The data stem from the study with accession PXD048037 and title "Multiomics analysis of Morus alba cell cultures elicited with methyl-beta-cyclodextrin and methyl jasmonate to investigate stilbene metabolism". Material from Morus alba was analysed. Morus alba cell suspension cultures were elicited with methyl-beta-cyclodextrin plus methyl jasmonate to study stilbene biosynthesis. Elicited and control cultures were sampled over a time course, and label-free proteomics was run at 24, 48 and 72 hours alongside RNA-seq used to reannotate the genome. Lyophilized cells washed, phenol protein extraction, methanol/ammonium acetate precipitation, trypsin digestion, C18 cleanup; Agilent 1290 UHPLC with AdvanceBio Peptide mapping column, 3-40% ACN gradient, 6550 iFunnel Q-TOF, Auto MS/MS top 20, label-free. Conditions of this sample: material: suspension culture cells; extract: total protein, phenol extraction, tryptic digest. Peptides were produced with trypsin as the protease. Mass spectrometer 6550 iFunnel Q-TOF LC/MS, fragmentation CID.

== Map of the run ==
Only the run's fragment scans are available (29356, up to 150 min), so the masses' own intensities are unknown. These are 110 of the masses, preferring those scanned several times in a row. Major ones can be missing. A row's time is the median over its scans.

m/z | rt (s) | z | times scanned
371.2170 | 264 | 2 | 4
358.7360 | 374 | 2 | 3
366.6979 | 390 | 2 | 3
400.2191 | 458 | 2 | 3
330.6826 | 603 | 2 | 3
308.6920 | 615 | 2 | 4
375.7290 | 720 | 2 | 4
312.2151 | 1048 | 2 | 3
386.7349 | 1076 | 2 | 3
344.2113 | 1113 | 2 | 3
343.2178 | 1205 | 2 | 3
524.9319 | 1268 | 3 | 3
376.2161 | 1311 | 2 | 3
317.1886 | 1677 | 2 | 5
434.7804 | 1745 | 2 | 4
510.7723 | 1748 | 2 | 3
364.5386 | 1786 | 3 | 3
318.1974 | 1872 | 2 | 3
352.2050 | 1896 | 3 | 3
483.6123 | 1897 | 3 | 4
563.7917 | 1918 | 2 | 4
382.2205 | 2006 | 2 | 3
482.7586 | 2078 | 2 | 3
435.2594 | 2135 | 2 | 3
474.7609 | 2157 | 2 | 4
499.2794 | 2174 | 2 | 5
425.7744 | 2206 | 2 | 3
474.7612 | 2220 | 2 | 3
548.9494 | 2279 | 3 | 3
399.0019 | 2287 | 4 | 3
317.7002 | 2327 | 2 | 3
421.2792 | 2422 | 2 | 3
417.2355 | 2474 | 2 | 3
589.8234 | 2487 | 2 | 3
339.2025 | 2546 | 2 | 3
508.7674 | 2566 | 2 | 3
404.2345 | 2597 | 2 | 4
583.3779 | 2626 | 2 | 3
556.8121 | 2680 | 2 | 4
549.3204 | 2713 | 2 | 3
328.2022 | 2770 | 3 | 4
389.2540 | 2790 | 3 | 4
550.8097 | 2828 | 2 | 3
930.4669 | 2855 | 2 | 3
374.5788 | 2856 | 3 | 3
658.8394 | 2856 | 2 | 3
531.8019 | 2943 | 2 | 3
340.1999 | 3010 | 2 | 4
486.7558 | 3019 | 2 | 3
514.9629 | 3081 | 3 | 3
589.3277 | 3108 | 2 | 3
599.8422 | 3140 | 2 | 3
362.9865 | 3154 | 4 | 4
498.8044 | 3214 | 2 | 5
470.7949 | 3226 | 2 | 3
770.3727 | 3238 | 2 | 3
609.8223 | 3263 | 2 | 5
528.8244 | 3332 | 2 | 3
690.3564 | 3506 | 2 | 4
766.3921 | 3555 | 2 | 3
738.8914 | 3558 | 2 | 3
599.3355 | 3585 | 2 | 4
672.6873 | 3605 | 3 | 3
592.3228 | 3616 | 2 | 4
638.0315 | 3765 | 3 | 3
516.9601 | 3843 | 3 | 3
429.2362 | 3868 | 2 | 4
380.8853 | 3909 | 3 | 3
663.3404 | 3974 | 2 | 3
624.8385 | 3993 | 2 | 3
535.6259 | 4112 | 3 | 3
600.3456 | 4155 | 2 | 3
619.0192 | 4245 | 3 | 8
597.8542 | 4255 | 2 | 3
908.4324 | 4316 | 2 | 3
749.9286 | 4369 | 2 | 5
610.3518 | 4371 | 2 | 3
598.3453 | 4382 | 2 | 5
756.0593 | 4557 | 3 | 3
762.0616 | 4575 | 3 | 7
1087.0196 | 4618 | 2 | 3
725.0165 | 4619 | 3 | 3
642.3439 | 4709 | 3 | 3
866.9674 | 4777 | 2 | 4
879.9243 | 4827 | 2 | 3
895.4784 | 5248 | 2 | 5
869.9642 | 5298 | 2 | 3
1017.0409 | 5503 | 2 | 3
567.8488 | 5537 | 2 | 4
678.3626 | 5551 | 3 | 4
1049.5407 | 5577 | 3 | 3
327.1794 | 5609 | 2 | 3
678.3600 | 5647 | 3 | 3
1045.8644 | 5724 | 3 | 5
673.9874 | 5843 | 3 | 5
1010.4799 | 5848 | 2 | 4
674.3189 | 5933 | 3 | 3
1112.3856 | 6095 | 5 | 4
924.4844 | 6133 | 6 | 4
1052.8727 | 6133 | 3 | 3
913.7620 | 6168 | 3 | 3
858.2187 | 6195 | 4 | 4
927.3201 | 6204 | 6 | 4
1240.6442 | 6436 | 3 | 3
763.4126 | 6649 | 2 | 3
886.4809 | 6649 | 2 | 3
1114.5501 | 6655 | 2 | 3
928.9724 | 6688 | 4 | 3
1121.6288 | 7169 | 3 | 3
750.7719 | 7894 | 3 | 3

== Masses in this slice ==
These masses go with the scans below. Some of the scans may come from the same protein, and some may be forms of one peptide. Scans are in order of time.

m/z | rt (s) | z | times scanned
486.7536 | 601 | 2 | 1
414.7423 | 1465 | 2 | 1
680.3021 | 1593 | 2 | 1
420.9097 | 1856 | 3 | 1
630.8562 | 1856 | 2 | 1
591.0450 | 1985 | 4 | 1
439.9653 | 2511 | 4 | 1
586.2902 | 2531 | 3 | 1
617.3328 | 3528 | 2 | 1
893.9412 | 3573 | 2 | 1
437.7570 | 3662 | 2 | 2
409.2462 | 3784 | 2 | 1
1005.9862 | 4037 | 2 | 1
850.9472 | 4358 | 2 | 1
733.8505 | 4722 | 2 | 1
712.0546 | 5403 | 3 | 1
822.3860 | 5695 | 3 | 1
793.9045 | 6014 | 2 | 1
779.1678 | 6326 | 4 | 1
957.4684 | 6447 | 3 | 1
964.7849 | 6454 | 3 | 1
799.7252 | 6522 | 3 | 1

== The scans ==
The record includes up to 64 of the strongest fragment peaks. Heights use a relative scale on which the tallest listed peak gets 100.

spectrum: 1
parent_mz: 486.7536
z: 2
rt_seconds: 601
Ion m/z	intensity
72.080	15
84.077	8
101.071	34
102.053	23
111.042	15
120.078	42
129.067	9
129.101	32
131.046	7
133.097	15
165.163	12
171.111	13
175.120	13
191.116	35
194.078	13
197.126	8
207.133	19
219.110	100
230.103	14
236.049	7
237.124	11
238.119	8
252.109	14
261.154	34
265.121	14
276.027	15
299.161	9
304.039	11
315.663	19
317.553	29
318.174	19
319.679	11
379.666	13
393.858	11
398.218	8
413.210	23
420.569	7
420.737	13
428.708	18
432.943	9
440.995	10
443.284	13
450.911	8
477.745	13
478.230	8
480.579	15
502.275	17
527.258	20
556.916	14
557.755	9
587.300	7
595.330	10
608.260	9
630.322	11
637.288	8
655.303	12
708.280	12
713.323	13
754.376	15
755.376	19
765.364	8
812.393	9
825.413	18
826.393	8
Top hit: FAVQEHNK (prob. 90%)
Ion assignments: 261.15 [y_2], 398.22 [y_3], 527.26 [y_4], 655.30 [y_5], 754.38 [y_6], 825.41 [y_7], 413.21 [y_7++], 219.11 [b_2], 318.17 [b_3], 129.10 [y_1-H2O], 637.29 [y_5-H2O], 191.12 [a_2], 477.75 [precursor-H2O++], 478.23 [precursor-NH3++], 72.08 [imm V], 101.07 [imm Q], 102.05 [imm E], 120.08 [imm F]

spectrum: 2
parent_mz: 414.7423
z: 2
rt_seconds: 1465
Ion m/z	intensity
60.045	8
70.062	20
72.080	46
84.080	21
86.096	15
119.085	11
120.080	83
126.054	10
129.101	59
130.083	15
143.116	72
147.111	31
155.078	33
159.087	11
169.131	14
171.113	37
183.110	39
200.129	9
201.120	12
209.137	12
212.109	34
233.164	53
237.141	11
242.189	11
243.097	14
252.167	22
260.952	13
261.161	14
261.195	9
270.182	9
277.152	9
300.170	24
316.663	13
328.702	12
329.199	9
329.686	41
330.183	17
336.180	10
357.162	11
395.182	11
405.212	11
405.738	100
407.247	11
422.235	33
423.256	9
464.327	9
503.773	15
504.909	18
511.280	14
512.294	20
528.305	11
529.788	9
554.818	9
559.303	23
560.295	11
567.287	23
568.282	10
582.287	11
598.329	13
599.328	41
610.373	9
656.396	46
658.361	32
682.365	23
Top hit: GLVHFQK (prob. 90%)
Ion assignments: 147.11 [y_1], 422.24 [y_3], 559.30 [y_4], 658.36 [y_5], 329.69 [y_5++], 171.11 [b_2], 270.18 [b_3], 407.25 [b_4], 682.37 [b_6], 129.10 [y_1-H2O], 405.21 [y_3-NH3], 252.17 [b_3-H2O], 143.12 [a_2], 242.19 [a_3], 405.74 [precursor-H2O++], 72.08 [imm V], 84.08 [imm K-NH3], 86.10 [imm L/I], 120.08 [imm F]

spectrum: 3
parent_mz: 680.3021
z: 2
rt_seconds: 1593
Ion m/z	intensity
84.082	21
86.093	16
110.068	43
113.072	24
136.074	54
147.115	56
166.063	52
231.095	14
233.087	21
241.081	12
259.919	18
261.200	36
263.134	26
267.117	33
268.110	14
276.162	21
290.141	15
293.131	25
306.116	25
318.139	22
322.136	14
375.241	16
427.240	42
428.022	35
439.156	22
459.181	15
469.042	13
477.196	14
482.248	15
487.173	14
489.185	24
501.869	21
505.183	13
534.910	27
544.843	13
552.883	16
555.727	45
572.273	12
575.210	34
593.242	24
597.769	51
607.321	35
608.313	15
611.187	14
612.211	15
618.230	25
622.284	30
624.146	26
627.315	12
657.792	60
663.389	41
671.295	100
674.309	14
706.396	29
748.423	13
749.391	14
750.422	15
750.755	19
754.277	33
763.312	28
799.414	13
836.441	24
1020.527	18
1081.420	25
Top hit: (+27.99)-HTGDGDAAPSFTR (prob. 80%)
Ion assignments: 276.16 [y_2], 607.32 [y_5], 749.39 [y_7], 597.77 [y_12++], 166.06 [b_1], 439.16 [b_4], 593.24 [b_12++], 306.12 [b_3-H2O], 671.30 [precursor-H2O++]

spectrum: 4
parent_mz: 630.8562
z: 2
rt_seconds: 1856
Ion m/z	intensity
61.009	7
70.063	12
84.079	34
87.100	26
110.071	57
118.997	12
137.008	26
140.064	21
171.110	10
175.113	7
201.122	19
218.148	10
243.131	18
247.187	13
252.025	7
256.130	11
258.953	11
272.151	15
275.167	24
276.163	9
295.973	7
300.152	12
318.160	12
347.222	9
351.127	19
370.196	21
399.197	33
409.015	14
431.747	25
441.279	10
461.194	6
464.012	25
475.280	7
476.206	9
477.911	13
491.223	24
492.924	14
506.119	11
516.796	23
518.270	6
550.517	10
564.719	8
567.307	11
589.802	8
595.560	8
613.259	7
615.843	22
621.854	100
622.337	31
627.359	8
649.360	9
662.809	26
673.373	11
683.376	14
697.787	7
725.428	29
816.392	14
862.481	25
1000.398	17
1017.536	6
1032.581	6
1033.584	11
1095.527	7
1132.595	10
Top hit: EVAVHLHSLGAK (prob. 99%)
Ion assignments: 218.15 [y_2], 275.17 [y_3], 475.28 [y_5], 725.43 [y_7], 862.48 [y_8], 431.75 [y_8++], 1032.58 [y_10], 516.80 [y_10++], 300.15 [b_3], 649.36 [b_6], 518.27 [b_5-H2O], 201.12 [a_2], 621.85 [precursor-H2O++], 622.34 [precursor-NH3++], 84.08 [imm K-NH3], 110.07 [imm H]

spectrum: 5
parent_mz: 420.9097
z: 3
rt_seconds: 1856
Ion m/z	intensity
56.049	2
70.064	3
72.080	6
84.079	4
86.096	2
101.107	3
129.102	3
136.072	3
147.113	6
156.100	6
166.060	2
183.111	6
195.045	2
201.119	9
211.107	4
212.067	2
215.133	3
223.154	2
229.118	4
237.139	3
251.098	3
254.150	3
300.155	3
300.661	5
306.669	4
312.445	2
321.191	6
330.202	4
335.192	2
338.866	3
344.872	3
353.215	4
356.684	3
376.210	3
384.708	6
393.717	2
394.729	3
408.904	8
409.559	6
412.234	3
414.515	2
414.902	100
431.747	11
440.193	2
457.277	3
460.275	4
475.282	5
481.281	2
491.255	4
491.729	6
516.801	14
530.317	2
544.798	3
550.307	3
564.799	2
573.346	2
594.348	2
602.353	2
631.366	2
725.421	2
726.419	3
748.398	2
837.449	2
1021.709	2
The same neutral mass as scan 4, at another charge and at about the same time. Shared peaks include that scan's b_3, y_5, y_8++ and y_10++.
Top hit: EVAVHLHSLGAK (prob. 99%)
Ion assignments: 147.11 [y_1], 475.28 [y_5], 431.75 [y_8++], 481.28 [y_9++], 321.19 [y_9+++], 516.80 [y_10++], 344.87 [y_10+++], 229.12 [b_2], 300.16 [b_3], 393.72 [b_7++], 129.10 [y_1-H2O], 457.28 [y_5-H2O], 211.11 [b_2-H2O], 384.71 [b_7-H2O++], 414.90 [precursor-H2O+++], 72.08 [imm V], 84.08 [imm K-NH3], 86.10 [imm L/I], 101.11 [imm K]

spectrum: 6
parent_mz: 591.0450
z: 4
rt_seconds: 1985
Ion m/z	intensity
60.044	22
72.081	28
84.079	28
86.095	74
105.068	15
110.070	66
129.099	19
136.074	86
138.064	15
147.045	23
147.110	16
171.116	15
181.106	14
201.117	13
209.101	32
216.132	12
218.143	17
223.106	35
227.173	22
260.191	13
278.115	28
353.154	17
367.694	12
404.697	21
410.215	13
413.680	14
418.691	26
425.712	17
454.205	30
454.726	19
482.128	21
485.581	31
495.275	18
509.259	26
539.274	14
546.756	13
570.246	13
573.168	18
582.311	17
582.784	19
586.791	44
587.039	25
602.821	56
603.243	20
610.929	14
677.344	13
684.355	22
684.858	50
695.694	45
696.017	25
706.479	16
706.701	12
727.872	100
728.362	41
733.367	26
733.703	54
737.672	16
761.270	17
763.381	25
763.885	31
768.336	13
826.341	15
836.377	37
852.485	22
Top hit: YNSKDDLASYSQHPSHVSVVK (prob. 99%)
Ion assignments: 147.11 [y_1], 852.49 [y_8], 495.28 [y_9++], 602.82 [y_11++], 684.36 [y_12++], 727.87 [y_13++], 485.58 [y_13+++], 763.38 [y_14++], 509.26 [y_14+++], 733.37 [y_20+++], 278.12 [b_2], 836.38 [b_7], 418.69 [b_7++], 454.21 [b_8++], 610.93 [b_16+++], 570.25 [b_10-H2O++], 586.79 [precursor-NH3++++], 216.13 [internal-SK], 353.15 [internal-SQH], 60.04 [imm S], 72.08 [imm V], 84.08 [imm K-NH3], 86.10 [imm L/I], 110.07 [imm H], 136.07 [imm Y], 587.04 [precursor-NH3++++ isotope], 733.70 [y_20+++ isotope], 763.89 [y_14++ isotope]

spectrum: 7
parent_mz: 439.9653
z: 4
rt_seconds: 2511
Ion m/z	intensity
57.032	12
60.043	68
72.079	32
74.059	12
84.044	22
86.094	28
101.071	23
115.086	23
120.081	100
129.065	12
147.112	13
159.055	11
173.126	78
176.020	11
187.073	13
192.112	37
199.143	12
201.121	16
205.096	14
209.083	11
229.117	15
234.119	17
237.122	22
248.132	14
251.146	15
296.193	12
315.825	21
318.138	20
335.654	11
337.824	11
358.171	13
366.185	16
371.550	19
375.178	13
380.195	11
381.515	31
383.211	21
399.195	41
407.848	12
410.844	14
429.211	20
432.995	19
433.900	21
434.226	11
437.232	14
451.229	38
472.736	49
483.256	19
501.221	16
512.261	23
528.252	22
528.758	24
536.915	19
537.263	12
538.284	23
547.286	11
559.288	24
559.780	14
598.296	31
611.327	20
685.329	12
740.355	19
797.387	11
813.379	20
Top hit: LHEAFSQFGEVEHAR (prob. 99%)
Ion assignments: 383.21 [y_3], 192.11 [y_3++], 512.26 [y_4], 611.33 [y_5], 740.36 [y_6], 797.39 [y_7], 399.20 [y_7++], 472.74 [y_8++], 358.17 [y_9+++], 251.15 [b_2], 380.20 [b_3], 451.23 [b_4], 598.30 [b_5], 685.33 [b_6], 813.38 [b_7], 528.25 [b_14+++], 366.19 [y_3-NH3], 205.10 [internal-FG], 229.12 [internal-EV], 72.08 [imm V], 84.04 [imm E-H2O], 86.09 [imm L/I], 101.07 [imm Q], 120.08 [imm F]

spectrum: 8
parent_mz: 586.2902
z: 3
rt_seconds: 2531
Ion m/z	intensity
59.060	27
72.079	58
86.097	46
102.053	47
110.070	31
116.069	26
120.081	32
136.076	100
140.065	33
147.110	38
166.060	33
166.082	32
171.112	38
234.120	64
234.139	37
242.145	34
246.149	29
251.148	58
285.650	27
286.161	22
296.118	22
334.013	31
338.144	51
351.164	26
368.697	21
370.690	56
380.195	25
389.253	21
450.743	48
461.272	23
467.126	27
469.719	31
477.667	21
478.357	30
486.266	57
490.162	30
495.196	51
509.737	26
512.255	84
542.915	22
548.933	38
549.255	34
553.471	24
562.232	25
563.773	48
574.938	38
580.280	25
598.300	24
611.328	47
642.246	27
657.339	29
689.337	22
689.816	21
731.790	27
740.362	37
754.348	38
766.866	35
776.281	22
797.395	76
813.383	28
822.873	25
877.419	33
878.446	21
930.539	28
The same neutral mass as scan 7, in a different charge state and at about the same time. Shared peaks include that scan's b_2, b_3, b_5, b_7, y_4, y_5, y_6 and y_7.
Top hit: LHEAFSQFGEVEHAR (prob. 90%)
Ion assignments: 512.26 [y_4], 611.33 [y_5], 740.36 [y_6], 370.69 [y_6++], 797.40 [y_7], 580.28 [y_10++], 689.34 [y_12++], 251.15 [b_2], 380.20 [b_3], 598.30 [b_5], 813.38 [b_7], 338.14 [internal-HEA], 72.08 [imm V], 86.10 [imm L/I], 110.07 [imm H], 120.08 [imm F]

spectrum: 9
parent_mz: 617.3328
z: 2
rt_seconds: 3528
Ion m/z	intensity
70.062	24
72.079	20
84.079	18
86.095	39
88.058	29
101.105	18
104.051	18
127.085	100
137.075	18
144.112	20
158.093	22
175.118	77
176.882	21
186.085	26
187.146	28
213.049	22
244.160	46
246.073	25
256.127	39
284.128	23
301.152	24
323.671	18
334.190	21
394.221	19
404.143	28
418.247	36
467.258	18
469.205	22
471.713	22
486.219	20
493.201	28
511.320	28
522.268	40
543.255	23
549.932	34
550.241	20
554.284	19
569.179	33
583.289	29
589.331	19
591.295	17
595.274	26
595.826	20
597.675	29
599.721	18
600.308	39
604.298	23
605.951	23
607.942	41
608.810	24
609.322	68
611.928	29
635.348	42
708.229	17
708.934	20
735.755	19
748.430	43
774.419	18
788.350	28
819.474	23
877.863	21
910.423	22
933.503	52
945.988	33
Top hit: K(+43.01)ENALLEFAR (prob. 90%)
Ion assignments: 175.12 [y_1], 522.27 [y_4], 635.35 [y_5], 748.43 [y_6], 819.47 [y_7], 933.50 [y_8], 467.26 [y_8++], 301.15 [b_2], 158.09 [y_1-NH3], 284.13 [b_2-NH3], 469.21 [b_4-NH3], 144.11 [a_1], 608.81 [precursor-NH3++], 86.10 [imm L/I]

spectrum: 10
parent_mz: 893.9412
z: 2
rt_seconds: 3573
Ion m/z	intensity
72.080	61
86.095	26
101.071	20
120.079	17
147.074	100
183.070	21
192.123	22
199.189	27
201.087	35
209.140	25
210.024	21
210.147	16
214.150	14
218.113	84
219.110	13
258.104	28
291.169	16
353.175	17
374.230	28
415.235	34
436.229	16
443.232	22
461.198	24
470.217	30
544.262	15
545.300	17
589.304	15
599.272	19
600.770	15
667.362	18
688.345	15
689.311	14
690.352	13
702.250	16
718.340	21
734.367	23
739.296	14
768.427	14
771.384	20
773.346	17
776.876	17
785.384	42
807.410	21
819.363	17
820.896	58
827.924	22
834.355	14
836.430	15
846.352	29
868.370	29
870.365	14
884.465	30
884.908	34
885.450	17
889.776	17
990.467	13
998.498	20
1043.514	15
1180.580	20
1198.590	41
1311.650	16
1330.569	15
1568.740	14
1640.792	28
Top hit: FAEQLEANPVYHGLAQ (prob. 99%)
Ion assignments: 147.07 [y_1], 218.11 [y_2], 688.35 [y_6], 884.47 [y_8], 998.50 [y_9], 1198.59 [y_11], 1311.65 [y_12], 1568.74 [y_14], 219.11 [b_2], 589.30 [b_5], 718.34 [b_6], 785.38 [b_14++], 1640.79 [b_15], 820.90 [b_15++], 201.09 [y_2-NH3], 1180.58 [y_11-H2O], 776.88 [b_14-NH3++], 72.08 [imm V], 86.10 [imm L/I], 101.07 [imm Q], 120.08 [imm F]

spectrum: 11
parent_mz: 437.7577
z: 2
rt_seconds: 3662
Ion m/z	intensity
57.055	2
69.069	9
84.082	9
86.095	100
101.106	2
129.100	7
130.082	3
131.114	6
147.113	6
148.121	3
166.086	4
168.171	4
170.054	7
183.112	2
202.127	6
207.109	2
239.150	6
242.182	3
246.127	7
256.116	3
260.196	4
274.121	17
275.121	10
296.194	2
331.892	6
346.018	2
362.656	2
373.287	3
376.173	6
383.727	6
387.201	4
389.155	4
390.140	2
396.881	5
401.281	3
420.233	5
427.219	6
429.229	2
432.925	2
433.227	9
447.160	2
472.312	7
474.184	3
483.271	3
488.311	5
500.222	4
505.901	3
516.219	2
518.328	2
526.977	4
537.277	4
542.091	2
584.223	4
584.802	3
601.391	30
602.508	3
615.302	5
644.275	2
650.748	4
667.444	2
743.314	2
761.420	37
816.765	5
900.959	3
Top hit: IC(+57.02)LDILK (prob. 98%)
Ion assignments: 147.11 [y_1], 260.20 [y_2], 373.29 [y_3], 488.31 [y_4], 601.39 [y_5], 761.42 [y_6], 274.12 [b_2], 387.20 [b_3], 256.12 [b_2-H2O], 246.13 [a_2], 84.08 [imm K-NH3], 86.10 [imm L/I], 101.11 [imm K]

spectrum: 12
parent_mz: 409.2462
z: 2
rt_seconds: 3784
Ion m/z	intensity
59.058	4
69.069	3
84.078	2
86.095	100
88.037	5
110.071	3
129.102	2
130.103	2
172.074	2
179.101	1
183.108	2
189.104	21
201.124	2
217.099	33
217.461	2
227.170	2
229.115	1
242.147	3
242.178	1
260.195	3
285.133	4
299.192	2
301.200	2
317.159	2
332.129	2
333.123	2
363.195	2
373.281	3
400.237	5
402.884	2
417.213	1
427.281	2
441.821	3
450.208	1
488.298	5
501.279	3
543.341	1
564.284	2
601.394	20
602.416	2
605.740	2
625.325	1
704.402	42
Against scan 11, this peptide measures about 57.02 Da lighter. The peaks in common include that scan's y_2, y_3 and y_5. Moved by the same mass: scan 11's b_2 to 217.10, y_6 to 704.40.
Top hit: ICLDILK (prob. 70%)
Ion assignments: 260.20 [y_2], 373.28 [y_3], 601.39 [y_5], 301.20 [y_5++], 704.40 [y_6], 217.10 [b_2], 129.10 [y_1-H2O], 189.10 [a_2], 400.24 [precursor-H2O++], 332.13 [internal-CLD], 86.10 [imm L/I]

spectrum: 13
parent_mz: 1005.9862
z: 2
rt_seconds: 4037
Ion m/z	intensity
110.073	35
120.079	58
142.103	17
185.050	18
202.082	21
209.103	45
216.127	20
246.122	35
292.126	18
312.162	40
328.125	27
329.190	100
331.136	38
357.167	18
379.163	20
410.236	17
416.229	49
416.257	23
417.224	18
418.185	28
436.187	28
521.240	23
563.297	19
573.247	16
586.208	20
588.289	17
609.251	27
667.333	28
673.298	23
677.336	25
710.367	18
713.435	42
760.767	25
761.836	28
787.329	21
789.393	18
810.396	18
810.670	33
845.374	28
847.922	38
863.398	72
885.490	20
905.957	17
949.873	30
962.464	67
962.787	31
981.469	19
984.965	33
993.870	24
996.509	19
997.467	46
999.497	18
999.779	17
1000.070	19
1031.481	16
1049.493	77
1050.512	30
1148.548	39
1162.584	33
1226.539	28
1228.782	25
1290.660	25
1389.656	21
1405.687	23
Top hit: NSFSGIDQLSVGENFSPGR (prob. 99%)
Ion assignments: 329.19 [y_3], 416.23 [y_4], 563.30 [y_5], 677.34 [y_6], 863.40 [y_8], 1162.58 [y_11], 1290.66 [y_12], 1405.69 [y_13], 202.08 [b_2], 436.19 [b_4], 962.46 [b_9], 1049.49 [b_10], 1148.55 [b_11], 312.16 [y_3-NH3], 845.37 [y_8-H2O], 331.14 [b_3-H2O], 588.29 [b_6-H2O], 1031.48 [b_10-H2O], 997.47 [precursor-NH3++], 379.16 [internal-SFSG], 120.08 [imm F]

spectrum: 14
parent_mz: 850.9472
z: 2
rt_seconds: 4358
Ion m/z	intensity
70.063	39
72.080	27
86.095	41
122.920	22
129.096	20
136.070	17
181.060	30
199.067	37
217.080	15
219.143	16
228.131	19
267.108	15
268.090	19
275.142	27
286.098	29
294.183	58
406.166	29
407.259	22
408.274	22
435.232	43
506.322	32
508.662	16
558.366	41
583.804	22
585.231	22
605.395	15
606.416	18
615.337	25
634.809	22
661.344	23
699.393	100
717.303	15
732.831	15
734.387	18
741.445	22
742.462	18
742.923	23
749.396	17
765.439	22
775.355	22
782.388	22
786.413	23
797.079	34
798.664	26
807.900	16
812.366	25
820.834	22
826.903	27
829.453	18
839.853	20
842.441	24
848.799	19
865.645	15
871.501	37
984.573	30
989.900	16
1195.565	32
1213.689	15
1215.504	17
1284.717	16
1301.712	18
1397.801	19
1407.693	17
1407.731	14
Top hit: (+42.01)-SSSPSQTIEHVVLFK (prob. 99%)
Ion assignments: 294.18 [y_2], 407.26 [y_3], 605.40 [y_5], 742.46 [y_6], 871.50 [y_7], 984.57 [y_8], 1213.69 [y_10], 1397.80 [y_12], 699.39 [y_12++], 742.92 [y_13++], 786.41 [y_14++], 217.08 [b_2], 717.30 [b_7], 1195.57 [b_11], 1407.69 [b_13], 734.39 [y_13-NH3++], 286.10 [b_3-H2O], 812.37 [b_8-H2O], 842.44 [precursor-NH3++], 267.11 [internal-EH], 70.06 [imm P], 72.08 [imm V], 86.10 [imm L/I]

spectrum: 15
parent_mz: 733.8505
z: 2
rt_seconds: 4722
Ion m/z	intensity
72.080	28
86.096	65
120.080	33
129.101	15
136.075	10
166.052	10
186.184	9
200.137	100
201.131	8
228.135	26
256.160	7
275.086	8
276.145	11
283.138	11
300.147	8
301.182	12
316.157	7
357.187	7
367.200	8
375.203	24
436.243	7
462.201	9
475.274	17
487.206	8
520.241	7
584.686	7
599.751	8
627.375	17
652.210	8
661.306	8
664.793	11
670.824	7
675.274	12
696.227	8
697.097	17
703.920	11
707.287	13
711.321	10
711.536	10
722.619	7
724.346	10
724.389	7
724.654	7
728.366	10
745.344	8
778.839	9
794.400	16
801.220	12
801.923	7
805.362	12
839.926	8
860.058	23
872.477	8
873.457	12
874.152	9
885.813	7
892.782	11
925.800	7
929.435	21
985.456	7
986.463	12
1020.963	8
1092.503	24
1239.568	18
Top hit: NLFYYFVESER (prob. 90%)
Ion assignments: 520.24 [y_4], 929.44 [y_7], 1092.50 [y_8], 1239.57 [y_9], 228.14 [b_2], 375.20 [b_3], 357.19 [b_3-H2O], 200.14 [a_2], 72.08 [imm V], 86.10 [imm L/I], 120.08 [imm F], 136.08 [imm Y]

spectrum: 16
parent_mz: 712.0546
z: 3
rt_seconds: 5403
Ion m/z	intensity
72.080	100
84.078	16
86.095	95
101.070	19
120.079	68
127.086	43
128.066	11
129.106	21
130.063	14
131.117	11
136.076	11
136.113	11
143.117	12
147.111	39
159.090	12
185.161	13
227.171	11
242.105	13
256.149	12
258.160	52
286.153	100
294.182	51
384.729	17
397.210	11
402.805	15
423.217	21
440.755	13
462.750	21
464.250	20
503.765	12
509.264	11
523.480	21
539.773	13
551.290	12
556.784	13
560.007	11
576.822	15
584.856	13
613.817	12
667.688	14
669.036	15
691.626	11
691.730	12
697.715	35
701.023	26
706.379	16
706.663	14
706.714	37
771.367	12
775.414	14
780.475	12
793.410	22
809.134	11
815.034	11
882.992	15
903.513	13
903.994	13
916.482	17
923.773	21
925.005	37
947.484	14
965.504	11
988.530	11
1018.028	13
Top hit: VWVKPWLNFK(+43.01)ELQEFK (prob. 30%); or VWVK(+43.01)PWLNFKELQEFK (prob. 5%)
Too few site-determining ions to place the modification firmly.
Ion assignments under the best match: 147.11 [y_1], 294.18 [y_2], 423.22 [y_3], 551.29 [y_4], 793.41 [y_6], 397.21 [y_6++], 925.01 [y_14++], 1018.03 [y_15++], 286.15 [b_2], 775.41 [y_6-H2O], 947.48 [y_7-NH3], 916.48 [y_14-NH3++], 576.82 [b_9-H2O++], 258.16 [a_2], 706.38 [precursor-NH3+++], 72.08 [imm V], 86.10 [imm L/I], 101.07 [imm Q], 120.08 [imm F], 159.09 [imm W], 706.71 [precursor-NH3+++ isotope]

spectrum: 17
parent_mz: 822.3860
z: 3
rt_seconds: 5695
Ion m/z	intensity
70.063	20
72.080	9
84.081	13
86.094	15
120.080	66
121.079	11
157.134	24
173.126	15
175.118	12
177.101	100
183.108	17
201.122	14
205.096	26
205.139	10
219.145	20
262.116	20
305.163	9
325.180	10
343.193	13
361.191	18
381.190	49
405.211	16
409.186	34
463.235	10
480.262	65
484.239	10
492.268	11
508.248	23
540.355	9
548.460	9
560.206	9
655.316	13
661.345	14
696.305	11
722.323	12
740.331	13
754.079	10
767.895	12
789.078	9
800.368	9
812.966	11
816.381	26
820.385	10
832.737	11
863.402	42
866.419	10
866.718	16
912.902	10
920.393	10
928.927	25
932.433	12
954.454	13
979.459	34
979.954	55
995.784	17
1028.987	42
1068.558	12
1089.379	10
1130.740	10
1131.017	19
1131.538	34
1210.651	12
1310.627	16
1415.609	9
Top hit: GFGFVTMSTVEEADKAVEMFNR (prob. 90%)
Ion assignments: 175.12 [y_1], 696.31 [y_5], 866.42 [y_7], 655.32 [y_11++], 863.40 [y_15++], 928.93 [y_16++], 979.46 [y_17++], 1028.99 [y_18++], 1131.02 [y_20++], 205.10 [b_2], 262.12 [b_3], 409.19 [b_4], 508.25 [b_5], 740.33 [b_7], 800.37 [b_15++], 722.32 [b_7-H2O], 177.10 [a_2], 381.19 [a_4], 816.38 [precursor-H2O+++], 173.13 [internal-VT-CO], 201.12 [internal-VT], 405.21 [internal-GFVT], 72.08 [imm V], 84.08 [imm K-NH3], 120.08 [imm F], 979.95 [y_17++ isotope]

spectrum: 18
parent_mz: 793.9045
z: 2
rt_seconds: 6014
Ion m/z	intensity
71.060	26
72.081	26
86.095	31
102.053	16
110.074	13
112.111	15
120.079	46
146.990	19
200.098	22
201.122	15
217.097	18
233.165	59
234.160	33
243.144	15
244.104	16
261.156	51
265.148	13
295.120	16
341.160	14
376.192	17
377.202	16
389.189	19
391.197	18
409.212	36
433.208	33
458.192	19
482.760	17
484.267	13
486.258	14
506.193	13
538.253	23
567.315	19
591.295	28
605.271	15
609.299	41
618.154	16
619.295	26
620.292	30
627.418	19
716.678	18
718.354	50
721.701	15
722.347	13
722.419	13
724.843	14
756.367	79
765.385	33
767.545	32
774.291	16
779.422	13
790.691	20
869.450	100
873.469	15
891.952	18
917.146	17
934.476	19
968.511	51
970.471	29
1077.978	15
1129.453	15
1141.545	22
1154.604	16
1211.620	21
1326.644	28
Top hit: FLDGWVIFAEYAR (prob. 99%)
Ion assignments: 409.21 [y_3], 538.25 [y_4], 609.30 [y_5], 756.37 [y_6], 869.45 [y_7], 968.51 [y_8], 1154.60 [y_9], 1211.62 [y_10], 1326.64 [y_11], 261.16 [b_2], 376.19 [b_3], 433.21 [b_4], 619.30 [b_5], 718.35 [b_6], 591.30 [y_5-H2O], 243.14 [b_2-H2O], 233.17 [a_2], 72.08 [imm V], 86.10 [imm L/I], 102.05 [imm E], 120.08 [imm F]

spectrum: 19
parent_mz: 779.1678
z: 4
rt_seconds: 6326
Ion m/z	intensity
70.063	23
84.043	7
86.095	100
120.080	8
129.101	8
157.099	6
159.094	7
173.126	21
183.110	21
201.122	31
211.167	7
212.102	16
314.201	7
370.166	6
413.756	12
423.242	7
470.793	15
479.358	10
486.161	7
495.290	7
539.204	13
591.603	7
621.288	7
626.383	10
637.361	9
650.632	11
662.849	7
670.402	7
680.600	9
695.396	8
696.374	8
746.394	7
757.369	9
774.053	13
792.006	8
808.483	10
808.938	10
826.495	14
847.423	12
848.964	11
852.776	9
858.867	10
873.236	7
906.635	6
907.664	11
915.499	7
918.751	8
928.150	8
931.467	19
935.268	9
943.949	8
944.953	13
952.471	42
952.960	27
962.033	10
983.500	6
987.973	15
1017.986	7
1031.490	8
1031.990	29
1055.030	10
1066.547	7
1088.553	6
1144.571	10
Top hit: TVLLSIQALLSAPNPDDPLSENIAK(+43.01)HWK (prob. 20%); or TVLLSIQALLSAPNPDDPLSENIAKHWK(+43.01) (prob. 10%)
Too few site-determining ions to place the modification firmly.
Ion assignments under the best match: 952.47 [y_16++], 987.97 [y_17++], 1031.49 [y_18++], 1144.57 [y_20++], 201.12 [b_2], 314.20 [b_3], 826.50 [b_8], 129.10 [y_1-H2O], 943.95 [y_16-NH3++], 183.11 [b_2-H2O], 808.48 [b_8-H2O], 173.13 [a_2], 370.17 [internal-SAPN], 539.20 [internal-PNPDD], 70.06 [imm P], 84.04 [imm E-H2O], 86.10 [imm L/I]

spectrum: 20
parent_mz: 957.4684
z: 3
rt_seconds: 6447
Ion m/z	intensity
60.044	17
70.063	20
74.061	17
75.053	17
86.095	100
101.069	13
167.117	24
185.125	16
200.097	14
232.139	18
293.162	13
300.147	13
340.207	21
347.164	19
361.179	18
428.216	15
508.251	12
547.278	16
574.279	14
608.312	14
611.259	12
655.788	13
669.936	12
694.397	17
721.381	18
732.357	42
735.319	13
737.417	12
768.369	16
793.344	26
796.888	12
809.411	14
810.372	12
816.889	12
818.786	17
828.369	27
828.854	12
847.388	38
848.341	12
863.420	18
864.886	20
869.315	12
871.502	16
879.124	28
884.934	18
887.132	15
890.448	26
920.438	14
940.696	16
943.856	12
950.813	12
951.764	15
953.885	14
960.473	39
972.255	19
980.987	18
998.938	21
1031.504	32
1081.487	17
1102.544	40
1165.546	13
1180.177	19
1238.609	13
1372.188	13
Top hit: GFGFVTLSSESEVEDAIAALDGQSLDGR (prob. 90%)
Ion assignments: 232.14 [y_2], 347.16 [y_3], 547.28 [y_5], 732.36 [y_7], 847.39 [y_8], 960.47 [y_9], 1031.50 [y_10], 1102.54 [y_11], 608.31 [y_12++], 508.25 [b_5], 809.41 [b_8], 60.04 [imm S], 86.10 [imm L/I], 101.07 [imm Q]

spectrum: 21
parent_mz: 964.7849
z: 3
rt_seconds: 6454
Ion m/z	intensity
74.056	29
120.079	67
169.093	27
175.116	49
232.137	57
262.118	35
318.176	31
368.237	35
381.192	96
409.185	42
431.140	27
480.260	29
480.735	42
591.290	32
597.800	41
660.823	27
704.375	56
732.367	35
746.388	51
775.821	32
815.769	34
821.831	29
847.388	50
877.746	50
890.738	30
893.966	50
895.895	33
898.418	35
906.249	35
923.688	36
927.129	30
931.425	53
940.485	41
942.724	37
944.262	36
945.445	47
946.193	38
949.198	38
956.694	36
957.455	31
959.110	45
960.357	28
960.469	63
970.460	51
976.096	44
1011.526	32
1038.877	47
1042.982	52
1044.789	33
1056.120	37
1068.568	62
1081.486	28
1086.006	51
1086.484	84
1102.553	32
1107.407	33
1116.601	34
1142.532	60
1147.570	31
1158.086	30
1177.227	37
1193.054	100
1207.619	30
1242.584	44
Top hit: GFGFVTLSSESEVEDAIAALDGQSLDGR, carrying a sodium ion in place of a proton (+21.982 Da) at an undetermined site (prob. 40%)
Ion assignments: 175.12 [y_1], 232.14 [y_2], 732.37 [y_7], 847.39 [y_8], 960.47 [y_9], 480.74 [y_9++], 1102.55 [y_11], 1086.01 [y_21++], 1142.53 [y_22++], 1193.05 [y_23++], 1242.58 [y_24++], 877.75 [y_25+++], 262.12 [b_3], 409.19 [b_4], 591.29 [b_6-H2O], 704.38 [b_7-H2O], 381.19 [a_4], 959.11 [precursor-NH3+++], 120.08 [imm F]

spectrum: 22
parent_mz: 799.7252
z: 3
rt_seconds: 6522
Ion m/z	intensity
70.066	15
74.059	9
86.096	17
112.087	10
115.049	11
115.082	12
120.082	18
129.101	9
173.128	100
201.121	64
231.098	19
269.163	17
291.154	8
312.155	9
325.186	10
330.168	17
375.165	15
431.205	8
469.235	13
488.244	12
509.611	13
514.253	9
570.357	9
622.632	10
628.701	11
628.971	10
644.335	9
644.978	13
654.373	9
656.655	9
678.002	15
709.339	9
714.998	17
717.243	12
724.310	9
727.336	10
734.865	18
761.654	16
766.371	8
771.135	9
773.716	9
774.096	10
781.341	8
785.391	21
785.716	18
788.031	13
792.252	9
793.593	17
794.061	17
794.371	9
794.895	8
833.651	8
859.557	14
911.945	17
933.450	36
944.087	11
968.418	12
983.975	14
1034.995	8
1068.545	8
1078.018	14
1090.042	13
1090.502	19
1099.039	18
Top hit: TVETTPK(+43.01)ELLSFFHDMATMR (prob. 35%)
Ion assignments: 724.31 [y_6], 734.87 [y_12++], 933.45 [y_15++], 983.98 [y_16++], 1099.04 [y_18++], 201.12 [b_2], 330.17 [b_3], 431.21 [b_4], 1090.50 [y_18-NH3++], 312.16 [b_3-H2O], 514.25 [b_5-H2O], 74.06 [a_1], 173.13 [a_2], 794.06 [precursor-NH3+++], 231.10 [internal-ET], 70.07 [imm P], 86.10 [imm L/I], 112.09 [imm R-NH3], 120.08 [imm F]

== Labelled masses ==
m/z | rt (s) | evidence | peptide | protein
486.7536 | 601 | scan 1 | FAVQEHNK | Cysteine proteinase inhibitor (W9RNY7)
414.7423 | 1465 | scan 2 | GLVHFQK | Germin-like protein (W9RKU9)
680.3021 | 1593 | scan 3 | (+27.99)-HTGDGDAAPSFTR (uncertain) | Cysteine proteinase inhibitor (W9RNY7), if the peptide is right
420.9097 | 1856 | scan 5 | EVAVHLHSLGAK | fructose-bisphosphate aldolase (W9RFS1)
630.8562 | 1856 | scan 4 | EVAVHLHSLGAK | fructose-bisphosphate aldolase (W9RFS1)
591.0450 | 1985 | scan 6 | YNSKDDLASYSQHPSHVSVVK | Stress-response A/B barrel domain-containing protein (W9QUV7)
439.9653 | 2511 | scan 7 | LHEAFSQFGEVEHAR | RRM domain-containing protein (W9QQG2)
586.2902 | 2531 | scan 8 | LHEAFSQFGEVEHAR | RRM domain-containing protein (W9QQG2)
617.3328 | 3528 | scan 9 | K(+43.01)ENALLEFAR | Cysteine proteinase inhibitor (W9RNY7)
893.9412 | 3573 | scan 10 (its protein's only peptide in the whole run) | FAEQLEANPVYHGLAQ | EF-hand domain-containing protein (W9S6W9) (rests on one peptide)
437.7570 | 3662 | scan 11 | IC(+57.02)LDILK | E2 ubiquitin-conjugating enzyme (W9RHZ4)
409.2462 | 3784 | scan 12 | ICLDILK (uncertain) | E2 ubiquitin-conjugating enzyme (W9RHZ4), if the peptide is right
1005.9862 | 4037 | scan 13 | NSFSGIDQLSVGENFSPGR | Stress-response A/B barrel domain-containing protein (W9QUV7)
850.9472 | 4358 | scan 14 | (+42.01)-SSSPSQTIEHVVLFK | Stress-response A/B barrel domain-containing protein (W9QUV7)
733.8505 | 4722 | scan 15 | NLFYYFVESER | Serine carboxypeptidase-like 20 (W9R7K7)
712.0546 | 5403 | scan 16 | VWVKPWLNFK(+43.01)ELQEFK (only a guess) | Cysteine proteinase inhibitor (W9RNY7), if the peptide is right
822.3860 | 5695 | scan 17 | GFGFVTMSTVEEADKAVEMFNR | 31 kDa ribonucleoprotein (W9RV57)
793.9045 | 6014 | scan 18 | FLDGWVIFAEYAR | RRM domain-containing protein (W9QQG2)
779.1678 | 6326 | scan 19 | TVLLSIQALLSAPNPDDPLSENIAK(+43.01)HWK (only a guess) | E2 ubiquitin-conjugating enzyme (W9RHZ4), if the peptide is right
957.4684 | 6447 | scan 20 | GFGFVTLSSESEVEDAIAALDGQSLDGR | 31 kDa ribonucleoprotein (W9RV57)
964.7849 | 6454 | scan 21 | GFGFVTLSSESEVEDAIAALDGQSLDGR, carrying a sodium ion in place of a proton (+21.982 Da) at an undetermined site (only a guess) | 31 kDa ribonucleoprotein (W9RV57), if the peptide is right
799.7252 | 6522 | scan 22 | TVETTPK(+43.01)ELLSFFHDMATMR (only a guess) | Pyruvate dehydrogenase E1 component subunit alpha-1 (W9SMJ1), if the peptide is right

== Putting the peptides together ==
- Scans 1 and 9: 2 peptides of Cysteine proteinase inhibitor (L484_024003, W9RNY7, Morus notabilis). These scans cover residues 60-77 of its 239 residues. Scans 3 and 16 may belong here too.
- Scans 6, 13 and 14: 3 peptides of Stress-response A/B barrel domain-containing protein (L484_027359, W9QUV7, Morus notabilis). These scans cover residues 2-16, 68-88 and 148-166 of its 223 residues.
- Scans 7, 8 and 18: 2 peptides of RRM domain-containing protein (L484_021140, W9QQG2, Morus notabilis). These scans cover residues 63-77 and 112-124 of its 143 residues.
- Scans 17 and 20: 2 peptides of 31 kDa ribonucleoprotein (L484_018949, W9RV57, Morus notabilis). These scans cover residues 183-204 and 277-304 of its 319 residues. Scan 21 may belong here too.